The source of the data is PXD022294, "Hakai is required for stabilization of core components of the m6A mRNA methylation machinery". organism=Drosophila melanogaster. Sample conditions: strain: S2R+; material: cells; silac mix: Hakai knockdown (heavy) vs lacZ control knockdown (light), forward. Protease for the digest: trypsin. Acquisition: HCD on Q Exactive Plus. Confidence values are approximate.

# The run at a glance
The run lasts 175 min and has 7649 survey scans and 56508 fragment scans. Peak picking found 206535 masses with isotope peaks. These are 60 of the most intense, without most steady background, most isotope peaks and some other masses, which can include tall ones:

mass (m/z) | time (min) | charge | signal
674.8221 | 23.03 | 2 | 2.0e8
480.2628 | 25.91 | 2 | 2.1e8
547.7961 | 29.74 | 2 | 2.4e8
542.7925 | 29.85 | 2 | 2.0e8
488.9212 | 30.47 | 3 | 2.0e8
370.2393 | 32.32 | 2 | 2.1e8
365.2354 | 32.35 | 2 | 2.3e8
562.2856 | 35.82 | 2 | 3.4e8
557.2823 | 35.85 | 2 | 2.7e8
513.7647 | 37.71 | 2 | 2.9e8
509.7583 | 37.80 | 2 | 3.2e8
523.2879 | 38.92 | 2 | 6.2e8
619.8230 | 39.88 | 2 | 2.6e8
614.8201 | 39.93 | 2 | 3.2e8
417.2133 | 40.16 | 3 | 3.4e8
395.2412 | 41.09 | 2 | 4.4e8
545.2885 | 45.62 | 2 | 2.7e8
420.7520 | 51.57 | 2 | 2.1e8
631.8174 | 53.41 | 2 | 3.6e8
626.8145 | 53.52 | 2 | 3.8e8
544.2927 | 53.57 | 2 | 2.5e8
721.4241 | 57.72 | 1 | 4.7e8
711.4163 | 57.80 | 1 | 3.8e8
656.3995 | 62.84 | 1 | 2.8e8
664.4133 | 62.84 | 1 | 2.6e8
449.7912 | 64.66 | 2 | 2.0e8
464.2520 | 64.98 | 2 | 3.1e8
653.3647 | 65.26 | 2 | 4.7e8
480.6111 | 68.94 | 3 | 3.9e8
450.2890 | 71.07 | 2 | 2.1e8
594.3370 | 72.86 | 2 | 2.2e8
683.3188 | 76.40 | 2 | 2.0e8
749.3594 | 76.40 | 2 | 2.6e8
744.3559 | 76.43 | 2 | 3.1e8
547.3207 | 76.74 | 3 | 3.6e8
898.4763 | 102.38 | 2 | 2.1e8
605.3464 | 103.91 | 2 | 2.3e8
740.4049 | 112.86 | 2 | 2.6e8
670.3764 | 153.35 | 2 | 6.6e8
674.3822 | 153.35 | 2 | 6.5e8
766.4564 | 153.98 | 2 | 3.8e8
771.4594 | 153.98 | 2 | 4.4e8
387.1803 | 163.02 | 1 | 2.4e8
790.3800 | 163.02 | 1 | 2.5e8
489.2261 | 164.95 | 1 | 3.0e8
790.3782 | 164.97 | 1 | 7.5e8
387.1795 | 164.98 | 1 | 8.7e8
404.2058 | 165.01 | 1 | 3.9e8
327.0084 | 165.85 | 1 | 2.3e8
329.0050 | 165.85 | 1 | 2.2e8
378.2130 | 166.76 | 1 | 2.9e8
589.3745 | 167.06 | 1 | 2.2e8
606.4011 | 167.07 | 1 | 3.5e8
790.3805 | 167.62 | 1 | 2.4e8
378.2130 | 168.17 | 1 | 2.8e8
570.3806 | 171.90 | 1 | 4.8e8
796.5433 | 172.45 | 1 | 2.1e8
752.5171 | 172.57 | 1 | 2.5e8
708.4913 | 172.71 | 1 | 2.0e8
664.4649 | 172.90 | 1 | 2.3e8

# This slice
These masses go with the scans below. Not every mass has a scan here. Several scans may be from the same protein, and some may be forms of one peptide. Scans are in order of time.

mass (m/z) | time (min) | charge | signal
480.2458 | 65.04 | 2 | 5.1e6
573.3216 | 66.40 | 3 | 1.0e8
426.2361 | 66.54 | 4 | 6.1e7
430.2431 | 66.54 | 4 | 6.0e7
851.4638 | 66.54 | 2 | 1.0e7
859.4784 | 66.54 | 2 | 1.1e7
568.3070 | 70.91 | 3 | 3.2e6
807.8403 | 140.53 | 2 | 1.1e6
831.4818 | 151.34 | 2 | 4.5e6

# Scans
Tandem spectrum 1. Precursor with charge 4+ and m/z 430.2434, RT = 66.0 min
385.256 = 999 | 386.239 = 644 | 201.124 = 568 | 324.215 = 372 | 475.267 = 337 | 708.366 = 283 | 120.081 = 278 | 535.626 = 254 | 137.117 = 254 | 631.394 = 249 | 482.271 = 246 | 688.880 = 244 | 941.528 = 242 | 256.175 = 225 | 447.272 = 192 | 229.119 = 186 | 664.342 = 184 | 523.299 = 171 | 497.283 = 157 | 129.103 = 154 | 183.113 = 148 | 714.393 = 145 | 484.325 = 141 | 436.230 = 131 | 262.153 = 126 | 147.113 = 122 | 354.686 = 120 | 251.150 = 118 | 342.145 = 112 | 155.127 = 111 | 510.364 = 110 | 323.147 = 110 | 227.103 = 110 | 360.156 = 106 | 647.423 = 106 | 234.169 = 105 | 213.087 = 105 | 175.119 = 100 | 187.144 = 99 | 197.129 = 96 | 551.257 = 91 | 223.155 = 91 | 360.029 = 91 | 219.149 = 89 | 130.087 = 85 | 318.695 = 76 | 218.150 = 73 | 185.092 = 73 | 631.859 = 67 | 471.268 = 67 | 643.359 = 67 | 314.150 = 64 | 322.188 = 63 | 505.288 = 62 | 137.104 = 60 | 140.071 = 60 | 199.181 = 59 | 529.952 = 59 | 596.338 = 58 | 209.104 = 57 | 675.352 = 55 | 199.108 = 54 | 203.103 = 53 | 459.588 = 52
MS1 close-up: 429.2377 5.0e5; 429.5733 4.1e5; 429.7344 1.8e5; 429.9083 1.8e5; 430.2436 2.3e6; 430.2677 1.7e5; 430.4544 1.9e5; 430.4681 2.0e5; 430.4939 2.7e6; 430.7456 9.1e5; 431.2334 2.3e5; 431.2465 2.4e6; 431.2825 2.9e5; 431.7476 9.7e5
Identified fragments: a2 at 201.12, y6 at 708.37, y14+++ at 535.63, y1-H2O at 137.12, y4 at 482.27, y12++ at 688.88, y8 at 941.53, y2 at 256.18, b2 at 229.12, b6 at 664.34, y13+++ at 497.28, LNAH internal at 436.23, y6++ at 354.69, y1 at 155.13, NAH internal at 323.15, y11++ at 631.86, y8++ at 471.27, AHI internal at 322.19, y10++ at 596.34, y12+++ at 459.59
Peptide: LDLNAHIPK[Label:13C(6)15N(2)]PEPETK[Label:13C(6)15N(2)], 99%
Source protein: Failed axon connections (fax, Q95RI5)

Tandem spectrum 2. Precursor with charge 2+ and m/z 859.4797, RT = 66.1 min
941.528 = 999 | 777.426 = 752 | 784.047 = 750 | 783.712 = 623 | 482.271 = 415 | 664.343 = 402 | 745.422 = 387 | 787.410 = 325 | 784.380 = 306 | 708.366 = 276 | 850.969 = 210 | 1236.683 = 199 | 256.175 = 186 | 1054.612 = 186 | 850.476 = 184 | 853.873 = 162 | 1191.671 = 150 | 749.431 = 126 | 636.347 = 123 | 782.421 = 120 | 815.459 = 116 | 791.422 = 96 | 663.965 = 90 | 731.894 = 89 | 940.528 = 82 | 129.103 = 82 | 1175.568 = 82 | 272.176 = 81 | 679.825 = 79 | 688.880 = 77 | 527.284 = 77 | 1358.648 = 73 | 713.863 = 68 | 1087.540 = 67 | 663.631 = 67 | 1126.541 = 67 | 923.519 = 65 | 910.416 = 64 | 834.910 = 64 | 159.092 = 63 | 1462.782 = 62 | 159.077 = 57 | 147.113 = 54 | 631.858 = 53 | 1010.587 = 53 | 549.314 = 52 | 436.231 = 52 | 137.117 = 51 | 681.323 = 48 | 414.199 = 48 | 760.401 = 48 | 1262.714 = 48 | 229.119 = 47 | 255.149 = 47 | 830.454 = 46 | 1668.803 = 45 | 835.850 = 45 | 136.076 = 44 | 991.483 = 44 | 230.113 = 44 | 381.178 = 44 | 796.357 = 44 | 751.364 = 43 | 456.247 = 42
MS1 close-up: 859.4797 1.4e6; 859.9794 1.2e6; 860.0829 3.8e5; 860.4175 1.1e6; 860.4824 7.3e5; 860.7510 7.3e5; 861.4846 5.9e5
The same neutral mass as scan 1, at another charge and at about the same time. The peaks in common include that scan's b2, b6, y2, y4, y6, y8, y11++ and y12++.
Identified fragments: y8 at 941.53, b7 at 777.43, y4 at 482.27, b6 at 664.34, y13++ at 745.42, y6 at 708.37, precursor-NH3++ at 850.97, b11 at 1236.68, y2 at 256.18, y9 at 1054.61, precursor-H2O++ at 850.48, y10 at 1191.67, a7 at 749.43, a6 at 636.35, b14++ at 782.42, b13++ at 731.89, y12++ at 688.88, b5 at 527.28, y8-H2O at 923.52, b13 at 1462.78, y11++ at 631.86, b9 at 1010.59, LNAH internal at 436.23, y1-H2O at 137.12, DLNA internal at 414.20, b7-NH3 at 760.40, y11 at 1262.71, b2 at 229.12, b4 at 456.25
Peptide: LDLNAHIPK[Label:13C(6)15N(2)]PEPETK[Label:13C(6)15N(2)], 99%
Source protein: Failed axon connections (fax, Q95RI5)

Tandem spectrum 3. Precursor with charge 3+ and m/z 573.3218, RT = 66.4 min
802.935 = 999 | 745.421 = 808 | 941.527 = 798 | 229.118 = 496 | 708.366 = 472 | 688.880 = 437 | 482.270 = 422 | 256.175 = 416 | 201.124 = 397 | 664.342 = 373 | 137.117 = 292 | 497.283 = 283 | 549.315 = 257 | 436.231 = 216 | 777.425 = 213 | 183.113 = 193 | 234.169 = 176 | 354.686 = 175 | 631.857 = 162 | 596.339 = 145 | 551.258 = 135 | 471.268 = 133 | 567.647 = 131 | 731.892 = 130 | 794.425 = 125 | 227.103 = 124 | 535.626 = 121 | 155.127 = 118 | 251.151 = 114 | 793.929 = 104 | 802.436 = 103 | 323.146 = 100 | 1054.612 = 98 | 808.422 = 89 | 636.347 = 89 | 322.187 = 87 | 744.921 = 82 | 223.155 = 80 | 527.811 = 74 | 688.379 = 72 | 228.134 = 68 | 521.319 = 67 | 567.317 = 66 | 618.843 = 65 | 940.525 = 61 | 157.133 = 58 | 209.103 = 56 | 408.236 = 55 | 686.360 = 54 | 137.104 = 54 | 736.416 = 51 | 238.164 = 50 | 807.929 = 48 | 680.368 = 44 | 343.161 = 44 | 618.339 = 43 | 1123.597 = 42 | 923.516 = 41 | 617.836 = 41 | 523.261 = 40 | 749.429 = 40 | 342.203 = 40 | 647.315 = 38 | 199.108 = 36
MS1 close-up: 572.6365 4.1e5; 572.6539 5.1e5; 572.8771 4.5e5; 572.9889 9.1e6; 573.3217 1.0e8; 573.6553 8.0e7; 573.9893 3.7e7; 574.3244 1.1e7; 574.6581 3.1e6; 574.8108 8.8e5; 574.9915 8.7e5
The same neutral mass as scan 1, at another charge and at about the same time. The peaks in common include scan 1's y6, y6++, y8, y8++, y10++, y11++, y12++ and y14+++.
Identified fragments: y14++ at 802.94, y13++ at 745.42, y8 at 941.53, b2 at 229.12, y6 at 708.37, y12++ at 688.88, y4 at 482.27, y2 at 256.18, a2 at 201.12, b6 at 664.34, y1-H2O at 137.12, b9-NH3++ at 497.28, LNAH internal at 436.23, b7 at 777.43, PK[Label:13C(6)15N(2)] internal at 234.17, y6++ at 354.69, y11++ at 631.86, y10++ at 596.34, y8++ at 471.27, precursor-NH3+++ at 567.65, b13++ at 731.89, y14-NH3++ at 794.43, PE internal at 227.10, y14+++ at 535.63, y1 at 155.13, HI internal at 251.15, y14-H2O++ at 793.93, NAH internal at 323.15, y9 at 1054.61, a6 at 636.35, AHI internal at 322.19, HI-CO internal at 223.16, y9++ at 527.81, LN internal at 228.13, precursor-H2O+++ at 567.32, b11++ at 618.84, AH internal at 209.10, PK[Label:13C(6)15N(2)]PEPE internal at 686.36, y13-H2O++ at 736.42, y2-H2O at 238.16, y12-NH3++ at 680.37, DLN internal at 343.16, y8-H2O at 923.52, a7 at 749.43, b3 at 342.20, b6-NH3 at 647.32, PE-CO internal at 199.11
Peptide: LDLNAHIPK[Label:13C(6)15N(2)]PEPETK[Label:13C(6)15N(2)], 99%
Source protein: Failed axon connections (fax, Q95RI5)

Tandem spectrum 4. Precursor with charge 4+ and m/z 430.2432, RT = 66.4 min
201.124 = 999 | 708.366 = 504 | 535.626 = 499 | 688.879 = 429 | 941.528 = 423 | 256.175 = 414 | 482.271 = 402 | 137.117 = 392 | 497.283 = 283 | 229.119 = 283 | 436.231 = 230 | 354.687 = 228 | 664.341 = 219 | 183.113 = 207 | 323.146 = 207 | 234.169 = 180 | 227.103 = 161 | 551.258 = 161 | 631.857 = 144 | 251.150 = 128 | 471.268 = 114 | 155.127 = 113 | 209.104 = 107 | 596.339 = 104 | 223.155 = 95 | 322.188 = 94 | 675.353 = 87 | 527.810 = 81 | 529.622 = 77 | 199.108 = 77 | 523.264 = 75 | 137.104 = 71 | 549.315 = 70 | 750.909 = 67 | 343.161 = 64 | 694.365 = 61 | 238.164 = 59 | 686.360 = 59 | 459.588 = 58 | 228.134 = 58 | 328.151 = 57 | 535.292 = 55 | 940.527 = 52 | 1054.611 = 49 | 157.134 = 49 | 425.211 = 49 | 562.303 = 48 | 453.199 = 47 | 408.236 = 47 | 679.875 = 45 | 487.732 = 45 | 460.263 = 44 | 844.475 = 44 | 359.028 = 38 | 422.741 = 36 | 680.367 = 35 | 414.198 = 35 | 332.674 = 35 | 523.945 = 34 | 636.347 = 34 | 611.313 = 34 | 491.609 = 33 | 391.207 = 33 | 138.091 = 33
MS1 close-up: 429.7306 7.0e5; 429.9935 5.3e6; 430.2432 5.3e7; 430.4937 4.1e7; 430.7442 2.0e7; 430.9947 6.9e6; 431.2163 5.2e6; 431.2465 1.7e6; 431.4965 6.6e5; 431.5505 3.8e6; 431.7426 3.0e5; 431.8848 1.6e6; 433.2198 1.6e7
The same neutral mass as scan 3, in a different charge state and at about the same time. The peaks in common include scan 3's y8, y8++, y9, y9++, y10++, y11++, y12++ and y14+++.
Identified fragments: a2 at 201.12, y6 at 708.37, y14+++ at 535.63, y12++ at 688.88, y8 at 941.53, y2 at 256.18, y4 at 482.27, y1-H2O at 137.12, y13+++ at 497.28, b2 at 229.12, LNAH internal at 436.23, y6++ at 354.69, b6 at 664.34, NAH internal at 323.15, PK[Label:13C(6)15N(2)] internal at 234.17, PE internal at 227.10, y11++ at 631.86, HI internal at 251.15, y8++ at 471.27, y1 at 155.13, AH internal at 209.10, y10++ at 596.34, HI-CO internal at 223.16, AHI internal at 322.19, y9++ at 527.81, PE-CO internal at 199.11, DLN internal at 343.16, y2-H2O at 238.16, PK[Label:13C(6)15N(2)]PEPE internal at 686.36, y12+++ at 459.59, LN internal at 228.13, PET internal at 328.15, y9 at 1054.61, PEPE internal at 453.20, y12-H2O++ at 679.88, PK[Label:13C(6)15N(2)]PE internal at 460.26, y7 at 844.48, y7++ at 422.74, y12-NH3++ at 680.37, DLNA internal at 414.20, b6++ at 332.67, a6 at 636.35, y5 at 611.31
Peptide: LDLNAHIPK[Label:13C(6)15N(2)]PEPETK[Label:13C(6)15N(2)], 99%
Source protein: Failed axon connections (fax, Q95RI5)

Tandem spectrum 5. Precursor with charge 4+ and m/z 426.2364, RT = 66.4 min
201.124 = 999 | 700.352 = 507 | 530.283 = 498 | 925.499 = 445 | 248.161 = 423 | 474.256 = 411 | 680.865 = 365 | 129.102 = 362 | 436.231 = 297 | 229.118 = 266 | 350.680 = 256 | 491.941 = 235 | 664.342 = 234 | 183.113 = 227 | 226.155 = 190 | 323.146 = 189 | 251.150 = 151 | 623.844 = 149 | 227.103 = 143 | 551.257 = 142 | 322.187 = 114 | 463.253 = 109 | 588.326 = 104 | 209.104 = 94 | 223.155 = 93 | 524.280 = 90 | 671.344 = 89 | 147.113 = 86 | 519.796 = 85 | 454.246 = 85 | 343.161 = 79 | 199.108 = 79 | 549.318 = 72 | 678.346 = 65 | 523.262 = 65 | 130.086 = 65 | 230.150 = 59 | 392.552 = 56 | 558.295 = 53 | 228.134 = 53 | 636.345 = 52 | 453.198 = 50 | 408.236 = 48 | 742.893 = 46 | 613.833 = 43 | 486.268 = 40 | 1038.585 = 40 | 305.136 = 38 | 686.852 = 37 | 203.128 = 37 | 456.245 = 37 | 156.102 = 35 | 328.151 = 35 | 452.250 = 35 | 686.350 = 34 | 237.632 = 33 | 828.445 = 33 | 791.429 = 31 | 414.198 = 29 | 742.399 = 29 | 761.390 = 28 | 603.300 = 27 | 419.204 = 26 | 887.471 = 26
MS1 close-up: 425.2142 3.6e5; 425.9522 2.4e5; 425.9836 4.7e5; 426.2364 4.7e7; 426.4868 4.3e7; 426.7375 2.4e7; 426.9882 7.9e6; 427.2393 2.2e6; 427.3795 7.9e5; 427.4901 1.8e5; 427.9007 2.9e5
Compared with scan 3, the neutral mass is about 16.03 Da lighter. Shared peaks include scan 3's b2 and b6. Moved by the same mass, divided by the ion's charge: scan 3's y8 to 925.50, y8++ to 463.25, y9 to 1038.59, y9++ to 519.80, y10++ to 588.33.
Identified fragments: a2 at 201.12, y6 at 700.35, y14+++ at 530.28, y8 at 925.50, y2 at 248.16, y4 at 474.26, y12++ at 680.87, y1-H2O at 129.10, LNAH internal at 436.23, b2 at 229.12, y6++ at 350.68, y13+++ at 491.94, b6 at 664.34, PK internal at 226.16, NAH internal at 323.15, HI internal at 251.15, y11++ at 623.84, PE internal at 227.10, AHI internal at 322.19, y8++ at 463.25, y10++ at 588.33, AH internal at 209.10, HI-CO internal at 223.16, y1 at 147.11, y9++ at 519.80, y12+++ at 454.25, DLN internal at 343.16, PE-CO internal at 199.11, PKPEPE internal at 678.35, y1-NH3 at 130.09, y2-H2O at 230.15, y10+++ at 392.55, LN internal at 228.13, a6 at 636.35, PEPE internal at 453.20, y9 at 1038.59, b4 at 456.25, PET internal at 328.15, PKPE internal at 452.25, y4++ at 237.63, y7 at 828.45, DLNA internal at 414.20, y5 at 603.30
Peptide: LDLNAHIPKPEPETK, 99%
Source protein: Failed axon connections (fax, Q95RI5)

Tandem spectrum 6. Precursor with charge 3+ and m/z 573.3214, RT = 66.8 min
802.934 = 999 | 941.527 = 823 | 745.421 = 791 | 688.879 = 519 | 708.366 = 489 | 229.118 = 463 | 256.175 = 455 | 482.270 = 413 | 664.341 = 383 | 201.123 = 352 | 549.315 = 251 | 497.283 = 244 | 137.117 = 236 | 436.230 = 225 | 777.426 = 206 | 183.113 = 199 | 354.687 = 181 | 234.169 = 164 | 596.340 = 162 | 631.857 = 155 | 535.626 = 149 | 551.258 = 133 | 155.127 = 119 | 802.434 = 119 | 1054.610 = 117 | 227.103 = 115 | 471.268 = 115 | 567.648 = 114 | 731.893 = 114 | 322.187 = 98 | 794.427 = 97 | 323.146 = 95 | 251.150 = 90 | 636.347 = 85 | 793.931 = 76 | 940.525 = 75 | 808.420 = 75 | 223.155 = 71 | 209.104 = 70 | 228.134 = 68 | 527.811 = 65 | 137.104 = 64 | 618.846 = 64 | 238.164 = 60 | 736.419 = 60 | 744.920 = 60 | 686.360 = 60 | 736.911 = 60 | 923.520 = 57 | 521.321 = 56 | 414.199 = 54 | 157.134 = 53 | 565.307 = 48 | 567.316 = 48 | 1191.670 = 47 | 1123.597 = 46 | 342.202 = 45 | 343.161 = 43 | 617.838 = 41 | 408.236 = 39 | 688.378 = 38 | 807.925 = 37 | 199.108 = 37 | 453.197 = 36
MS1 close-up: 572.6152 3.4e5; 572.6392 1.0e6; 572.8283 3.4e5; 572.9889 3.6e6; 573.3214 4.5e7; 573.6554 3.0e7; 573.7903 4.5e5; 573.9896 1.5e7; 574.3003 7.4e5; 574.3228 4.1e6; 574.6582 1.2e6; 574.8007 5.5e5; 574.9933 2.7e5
The same precursor as scan 3 and at about the same time. Recurring here: that scan's y9, y9++, y10++, y11++, y12++, y13++, y14++ and y14+++.
Identified fragments: y14++ at 802.93, y8 at 941.53, y13++ at 745.42, y12++ at 688.88, y6 at 708.37, b2 at 229.12, y2 at 256.18, y4 at 482.27, b6 at 664.34, a2 at 201.12, b9-NH3++ at 497.28, y1-H2O at 137.12, LNAH internal at 436.23, b7 at 777.43, y6++ at 354.69, PK[Label:13C(6)15N(2)] internal at 234.17, y10++ at 596.34, y11++ at 631.86, y14+++ at 535.63, y1 at 155.13, y9 at 1054.61, PE internal at 227.10, y8++ at 471.27, precursor-NH3+++ at 567.65, b13++ at 731.89, AHI internal at 322.19, y14-NH3++ at 794.43, NAH internal at 323.15, HI internal at 251.15, a6 at 636.35, y14-H2O++ at 793.93, HI-CO internal at 223.16, AH internal at 209.10, LN internal at 228.13, y9++ at 527.81, b11++ at 618.85, y2-H2O at 238.16, y13-H2O++ at 736.42, PK[Label:13C(6)15N(2)]PEPE internal at 686.36, y13-NH3++ at 736.91, y8-H2O at 923.52, DLNA internal at 414.20, precursor-H2O+++ at 567.32, y10 at 1191.67, b3 at 342.20, DLN internal at 343.16, PE-CO internal at 199.11, PEPE internal at 453.20
Peptide: LDLNAHIPK[Label:13C(6)15N(2)]PEPETK[Label:13C(6)15N(2)], 99%
Source protein: Failed axon connections (fax, Q95RI5)

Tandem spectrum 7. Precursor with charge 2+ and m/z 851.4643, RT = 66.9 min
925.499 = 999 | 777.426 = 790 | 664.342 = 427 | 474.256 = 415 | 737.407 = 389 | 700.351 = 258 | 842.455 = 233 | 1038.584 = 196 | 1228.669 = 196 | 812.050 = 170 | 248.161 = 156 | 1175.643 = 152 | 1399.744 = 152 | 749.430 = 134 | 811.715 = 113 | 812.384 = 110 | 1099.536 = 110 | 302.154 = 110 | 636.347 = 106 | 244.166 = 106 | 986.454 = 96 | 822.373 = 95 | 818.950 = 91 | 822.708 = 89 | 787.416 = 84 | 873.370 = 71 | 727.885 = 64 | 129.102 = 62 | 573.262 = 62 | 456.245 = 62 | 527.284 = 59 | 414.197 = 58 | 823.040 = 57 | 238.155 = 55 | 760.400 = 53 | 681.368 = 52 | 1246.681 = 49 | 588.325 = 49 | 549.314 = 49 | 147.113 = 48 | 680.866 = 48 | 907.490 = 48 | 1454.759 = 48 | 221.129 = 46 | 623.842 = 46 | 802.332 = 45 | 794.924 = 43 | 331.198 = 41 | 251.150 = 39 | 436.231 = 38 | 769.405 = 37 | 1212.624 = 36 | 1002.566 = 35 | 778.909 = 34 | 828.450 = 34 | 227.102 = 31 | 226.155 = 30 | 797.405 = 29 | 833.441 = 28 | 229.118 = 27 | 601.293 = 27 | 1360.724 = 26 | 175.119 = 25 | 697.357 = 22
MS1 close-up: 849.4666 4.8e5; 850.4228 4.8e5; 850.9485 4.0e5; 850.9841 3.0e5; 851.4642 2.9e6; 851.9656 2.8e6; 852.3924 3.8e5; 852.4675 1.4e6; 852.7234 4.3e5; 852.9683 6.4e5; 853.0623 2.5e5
Same neutral mass as scan 5, at another charge and at about the same time. Recurring here: that scan's y4, y6, y7, y8, y9, y10++, y11++ and y12++.
Identified fragments: y8 at 925.50, b7 at 777.43, b6 at 664.34, y4 at 474.26, y13++ at 737.41, y6 at 700.35, precursor-H2O++ at 842.46, y9 at 1038.58, b11 at 1228.67, y2 at 248.16, y10 at 1175.64, a7 at 749.43, a6 at 636.35, b13++ at 727.89, y1-H2O at 129.10, b4 at 456.25, b5 at 527.28, DLNA internal at 414.20, b7-NH3 at 760.40, y12++ M+1 at 681.37, y11 at 1246.68, y10++ at 588.33, y1 at 147.11, y12++ at 680.87, y8-H2O at 907.49, b13 at 1454.76, y11++ at 623.84, y14++ at 794.92, HI internal at 251.15, LNAH internal at 436.23, b14-H2O++ at 769.41, b9 at 1002.57, y7 at 828.45, PE internal at 227.10, PK internal at 226.16, b2 at 229.12, y12 at 1360.72
Peptide: LDLNAHIPKPEPETK, 99%
Source protein: Failed axon connections (fax, Q95RI5)

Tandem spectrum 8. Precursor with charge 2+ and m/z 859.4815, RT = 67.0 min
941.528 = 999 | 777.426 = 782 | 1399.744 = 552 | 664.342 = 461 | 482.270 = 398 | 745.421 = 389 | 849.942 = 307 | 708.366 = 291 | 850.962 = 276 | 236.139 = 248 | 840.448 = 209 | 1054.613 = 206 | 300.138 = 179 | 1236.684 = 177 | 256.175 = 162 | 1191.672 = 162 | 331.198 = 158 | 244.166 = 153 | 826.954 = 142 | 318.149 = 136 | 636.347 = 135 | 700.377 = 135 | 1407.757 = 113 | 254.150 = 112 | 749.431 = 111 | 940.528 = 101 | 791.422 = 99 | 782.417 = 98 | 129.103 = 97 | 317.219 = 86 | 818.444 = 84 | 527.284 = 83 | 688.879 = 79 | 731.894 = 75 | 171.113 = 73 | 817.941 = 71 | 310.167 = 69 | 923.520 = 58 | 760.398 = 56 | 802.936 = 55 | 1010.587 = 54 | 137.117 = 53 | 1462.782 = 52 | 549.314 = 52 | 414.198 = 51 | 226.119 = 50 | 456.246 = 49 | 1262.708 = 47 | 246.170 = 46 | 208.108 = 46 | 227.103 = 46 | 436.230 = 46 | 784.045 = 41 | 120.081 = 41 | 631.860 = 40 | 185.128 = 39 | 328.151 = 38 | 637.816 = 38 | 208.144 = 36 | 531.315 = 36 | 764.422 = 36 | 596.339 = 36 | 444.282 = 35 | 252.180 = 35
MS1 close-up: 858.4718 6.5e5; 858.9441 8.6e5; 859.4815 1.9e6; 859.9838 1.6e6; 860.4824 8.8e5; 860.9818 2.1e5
The same precursor as scan 2. Shared peaks include scan 2's y6, y8, y9, y10, y11, y11++, y12++ and y13++.
Identified fragments: y8 at 941.53, b7 at 777.43, b6 at 664.34, y4 at 482.27, y13++ at 745.42, y6 at 708.37, precursor-NH3++ at 850.96, y9 at 1054.61, b11 at 1236.68, y2 at 256.18, y10 at 1191.67, a6 at 636.35, a7 at 749.43, b14++ at 782.42, b5 at 527.28, y12++ at 688.88, b13++ at 731.89, y8-H2O at 923.52, b7-NH3 at 760.40, y14++ at 802.94, b9 at 1010.59, y1-H2O at 137.12, b13 at 1462.78, DLNA internal at 414.20, b4 at 456.25, y11 at 1262.71, PE internal at 227.10, LNAH internal at 436.23, y11++ at 631.86, PET internal at 328.15, y10++ at 596.34
Peptide: LDLNAHIPK[Label:13C(6)15N(2)]PEPETK[Label:13C(6)15N(2)], 99%
Source protein: Failed axon connections (fax, Q95RI5)

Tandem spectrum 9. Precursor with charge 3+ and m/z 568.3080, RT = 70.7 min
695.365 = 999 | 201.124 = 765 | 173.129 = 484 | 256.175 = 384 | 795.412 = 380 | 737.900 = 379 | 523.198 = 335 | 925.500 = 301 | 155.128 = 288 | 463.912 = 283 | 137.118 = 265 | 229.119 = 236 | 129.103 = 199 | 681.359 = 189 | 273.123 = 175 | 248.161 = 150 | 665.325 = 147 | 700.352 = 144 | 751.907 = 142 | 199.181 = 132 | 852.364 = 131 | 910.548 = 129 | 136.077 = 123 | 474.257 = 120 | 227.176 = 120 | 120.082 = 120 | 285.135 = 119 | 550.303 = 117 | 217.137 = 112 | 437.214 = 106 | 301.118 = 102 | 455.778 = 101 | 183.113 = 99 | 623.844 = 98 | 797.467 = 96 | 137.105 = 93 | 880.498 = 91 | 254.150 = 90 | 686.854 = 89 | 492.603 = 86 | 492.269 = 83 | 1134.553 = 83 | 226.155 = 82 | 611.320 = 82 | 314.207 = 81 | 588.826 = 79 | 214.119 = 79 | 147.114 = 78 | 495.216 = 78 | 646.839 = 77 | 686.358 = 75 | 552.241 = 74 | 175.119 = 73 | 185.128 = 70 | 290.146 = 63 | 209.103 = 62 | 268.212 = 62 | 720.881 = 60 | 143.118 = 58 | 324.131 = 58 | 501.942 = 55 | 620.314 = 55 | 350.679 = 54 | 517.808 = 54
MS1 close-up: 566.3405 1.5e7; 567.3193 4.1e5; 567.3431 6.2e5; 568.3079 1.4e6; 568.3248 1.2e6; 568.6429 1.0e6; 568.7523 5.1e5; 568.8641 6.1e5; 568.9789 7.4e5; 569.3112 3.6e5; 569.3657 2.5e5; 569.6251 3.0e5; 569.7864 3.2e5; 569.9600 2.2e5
Against scan 5, the neutral mass is about 0.99 Da heavier. The peaks in common include scan 5's b2, y1, y2, y4, y6, y6++, y8 and y11++. Shifted by that mass, divided by the ion's charge: scan 5's b6 to 665.33, y12++ to 681.36, y13+++ to 492.27.
Identified fragments: a2 at 201.12, y14++ at 795.41, y13++ at 737.90, y8 at 925.50, b2 at 229.12, y1-H2O at 129.10, y12++ at 681.36, y2 at 248.16, b6 at 665.33, y6 at 700.35, y4 at 474.26, LN[Deamidated]AH internal at 437.21, y11++ at 623.84, y13+++ M+1 at 492.60, y13+++ at 492.27, a3 at 314.21, y1 at 147.11, N[Deamidated]AH internal at 324.13, y6++ at 350.68
Peptide: LDLN[Deamidated]AHIPKPEPETK, 98%
Source protein: Failed axon connections (fax, Q95RI5)

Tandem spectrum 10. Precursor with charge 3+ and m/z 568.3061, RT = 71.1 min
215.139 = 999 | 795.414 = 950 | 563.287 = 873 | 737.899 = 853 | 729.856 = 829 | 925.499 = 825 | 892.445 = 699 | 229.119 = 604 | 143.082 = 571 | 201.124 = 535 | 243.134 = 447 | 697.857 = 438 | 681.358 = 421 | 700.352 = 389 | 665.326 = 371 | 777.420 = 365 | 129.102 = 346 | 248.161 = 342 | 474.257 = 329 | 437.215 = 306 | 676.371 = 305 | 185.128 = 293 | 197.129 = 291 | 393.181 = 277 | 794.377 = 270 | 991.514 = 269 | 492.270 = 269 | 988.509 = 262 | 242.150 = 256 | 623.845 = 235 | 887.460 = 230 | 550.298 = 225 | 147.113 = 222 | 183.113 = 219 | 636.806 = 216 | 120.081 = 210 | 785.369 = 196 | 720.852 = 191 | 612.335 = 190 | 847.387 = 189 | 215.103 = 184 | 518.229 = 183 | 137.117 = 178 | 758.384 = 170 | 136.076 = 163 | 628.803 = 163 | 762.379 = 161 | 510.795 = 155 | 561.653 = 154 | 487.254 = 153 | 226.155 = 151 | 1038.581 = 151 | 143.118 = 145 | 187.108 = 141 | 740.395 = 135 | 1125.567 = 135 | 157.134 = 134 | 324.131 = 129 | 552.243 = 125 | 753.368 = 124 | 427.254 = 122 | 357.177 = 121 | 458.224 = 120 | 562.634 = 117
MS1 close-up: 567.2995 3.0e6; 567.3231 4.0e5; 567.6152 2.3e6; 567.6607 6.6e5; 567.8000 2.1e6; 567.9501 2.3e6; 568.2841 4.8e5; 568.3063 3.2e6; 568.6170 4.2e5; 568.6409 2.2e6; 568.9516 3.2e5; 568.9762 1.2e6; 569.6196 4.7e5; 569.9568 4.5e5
The same precursor as scan 9 and at about the same time. Shared peaks include scan 9's y4, y6, y8, y11++, y12++, y13++, y13+++ and y14++.
Identified fragments: y14++ at 795.41, y13++ at 737.90, y8 at 925.50, b2 at 229.12, a2 at 201.12, y12++ at 681.36, y6 at 700.35, b6 at 665.33, y1-H2O at 129.10, y2 at 248.16, y4 at 474.26, LN[Deamidated]AH internal at 437.22, y13+++ at 492.27, y11++ at 623.85, y1 at 147.11, y9-H2O++ at 510.80, y9 at 1038.58, N[Deamidated]AH internal at 324.13, precursor-NH3+++ at 562.63
Peptide: LDLN[Deamidated]AHIPKPEPETK, 99%
Source protein: Failed axon connections (fax, Q95RI5)

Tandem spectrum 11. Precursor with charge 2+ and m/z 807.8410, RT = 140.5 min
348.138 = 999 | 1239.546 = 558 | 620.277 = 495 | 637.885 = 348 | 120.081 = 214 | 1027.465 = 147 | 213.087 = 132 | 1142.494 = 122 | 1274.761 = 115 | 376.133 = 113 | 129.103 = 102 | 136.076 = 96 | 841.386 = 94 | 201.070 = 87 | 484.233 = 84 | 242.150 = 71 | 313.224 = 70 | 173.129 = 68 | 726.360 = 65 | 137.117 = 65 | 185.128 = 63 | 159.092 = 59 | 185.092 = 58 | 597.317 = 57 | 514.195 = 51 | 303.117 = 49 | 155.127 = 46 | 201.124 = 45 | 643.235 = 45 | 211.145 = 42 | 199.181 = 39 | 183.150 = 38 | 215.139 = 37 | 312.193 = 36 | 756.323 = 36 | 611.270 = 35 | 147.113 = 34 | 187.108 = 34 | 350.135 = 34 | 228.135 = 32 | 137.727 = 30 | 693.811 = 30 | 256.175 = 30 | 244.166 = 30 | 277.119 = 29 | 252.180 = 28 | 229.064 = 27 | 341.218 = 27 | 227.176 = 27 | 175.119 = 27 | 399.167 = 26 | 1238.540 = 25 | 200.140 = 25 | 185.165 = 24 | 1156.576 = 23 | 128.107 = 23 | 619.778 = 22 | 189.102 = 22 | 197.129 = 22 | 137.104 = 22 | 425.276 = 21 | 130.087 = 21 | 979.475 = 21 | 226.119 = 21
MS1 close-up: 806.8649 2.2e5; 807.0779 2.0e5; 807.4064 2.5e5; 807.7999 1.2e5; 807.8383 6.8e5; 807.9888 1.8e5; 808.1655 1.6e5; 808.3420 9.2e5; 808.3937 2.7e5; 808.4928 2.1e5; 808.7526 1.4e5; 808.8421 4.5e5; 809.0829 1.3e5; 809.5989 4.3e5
Identified fragments: a2 at 348.14, y9 at 1239.55, y9++ at 620.28, imm(F) at 120.08, y7 at 1027.47, PD internal at 213.09, y8 at 1142.49, b2 at 376.13, y6 at 841.39, a1 at 201.07, y3 at 484.23, y5 at 726.36, y1-H2O at 137.12, imm(W) at 159.09, PD-CO internal at 185.09, y4 at 597.32, PDWD internal at 514.20, y1 at 155.13, PDWDE internal at 643.24, PDWDEI internal at 756.32, y9-H2O++ at 611.27, y10++ at 693.81, y2 at 256.18, PDW internal at 399.17
Peptide: C[Nethylmaleimide]FPDWDEIC[Nethylmaleimide]TK[Label:13C(6)15N(2)], 99%
Source protein: Failed axon connections (fax, Q95RI5)

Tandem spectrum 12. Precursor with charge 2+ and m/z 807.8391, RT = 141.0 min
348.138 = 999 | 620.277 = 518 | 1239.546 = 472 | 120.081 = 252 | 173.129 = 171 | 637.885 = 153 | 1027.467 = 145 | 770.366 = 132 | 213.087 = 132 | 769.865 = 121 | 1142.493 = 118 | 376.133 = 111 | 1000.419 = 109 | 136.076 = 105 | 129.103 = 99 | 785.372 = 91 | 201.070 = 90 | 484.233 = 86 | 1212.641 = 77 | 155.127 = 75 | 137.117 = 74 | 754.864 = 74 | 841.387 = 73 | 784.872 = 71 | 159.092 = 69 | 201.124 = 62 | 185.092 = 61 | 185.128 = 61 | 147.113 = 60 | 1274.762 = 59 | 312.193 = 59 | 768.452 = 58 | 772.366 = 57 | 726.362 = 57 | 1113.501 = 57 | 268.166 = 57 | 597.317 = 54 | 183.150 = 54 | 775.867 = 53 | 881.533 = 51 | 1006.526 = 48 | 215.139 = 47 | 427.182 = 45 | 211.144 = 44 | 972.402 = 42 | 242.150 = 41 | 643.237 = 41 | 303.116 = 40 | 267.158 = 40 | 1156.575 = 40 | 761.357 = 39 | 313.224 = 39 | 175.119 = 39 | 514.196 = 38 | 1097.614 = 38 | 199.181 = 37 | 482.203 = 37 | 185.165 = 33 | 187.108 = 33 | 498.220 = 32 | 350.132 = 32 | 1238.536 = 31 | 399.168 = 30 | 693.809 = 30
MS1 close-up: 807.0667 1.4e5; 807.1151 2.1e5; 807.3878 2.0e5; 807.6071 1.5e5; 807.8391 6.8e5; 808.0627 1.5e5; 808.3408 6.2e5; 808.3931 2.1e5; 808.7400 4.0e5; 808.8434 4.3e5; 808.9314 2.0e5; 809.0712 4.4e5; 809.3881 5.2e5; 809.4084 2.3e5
Same precursor as scan 11 and at about the same time. Recurring here: scan 11's y4, y5, y6, y7, y8, y9, y9++ and y10++.
Identified fragments: a2 at 348.14, y9++ at 620.28, y9 at 1239.55, imm(F) at 120.08, y7 at 1027.47, PD internal at 213.09, y8 at 1142.49, b2 at 376.13, a1 at 201.07, y3 at 484.23, y1 at 155.13, y1-H2O at 137.12, y6 at 841.39, imm(W) at 159.09, PD-CO internal at 185.09, y5 at 726.36, y4 at 597.32, PDWDE internal at 643.24, PDWD internal at 514.20, PDW internal at 399.17, y10++ at 693.81
Peptide: C[Nethylmaleimide]FPDWDEIC[Nethylmaleimide]TK[Label:13C(6)15N(2)], 99%
Source protein: Failed axon connections (fax, Q95RI5)

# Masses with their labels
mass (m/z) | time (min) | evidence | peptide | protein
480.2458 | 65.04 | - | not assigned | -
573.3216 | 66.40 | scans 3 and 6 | LDLNAHIPK[Label:13C(6)15N(2)]PEPETK[Label:13C(6)15N(2)] | fax
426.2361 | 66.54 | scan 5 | LDLNAHIPKPEPETK | fax
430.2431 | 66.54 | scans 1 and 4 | LDLNAHIPK[Label:13C(6)15N(2)]PEPETK[Label:13C(6)15N(2)] | fax
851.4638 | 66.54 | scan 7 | LDLNAHIPKPEPETK | fax
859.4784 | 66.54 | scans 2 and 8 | LDLNAHIPK[Label:13C(6)15N(2)]PEPETK[Label:13C(6)15N(2)] | fax
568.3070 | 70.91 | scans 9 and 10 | LDLN[Deamidated]AHIPKPEPETK | fax
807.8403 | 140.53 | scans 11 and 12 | C[Nethylmaleimide]FPDWDEIC[Nethylmaleimide]TK[Label:13C(6)15N(2)] | fax
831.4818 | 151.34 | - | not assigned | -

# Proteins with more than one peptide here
- Scans 1, 2, 3, 4, 5, 6, 7, 8, 9, 10, 11 and 12: 2 peptides of Failed axon connections (fax, Q95RI5). These scans cover residues 346-371 of its 418 residues.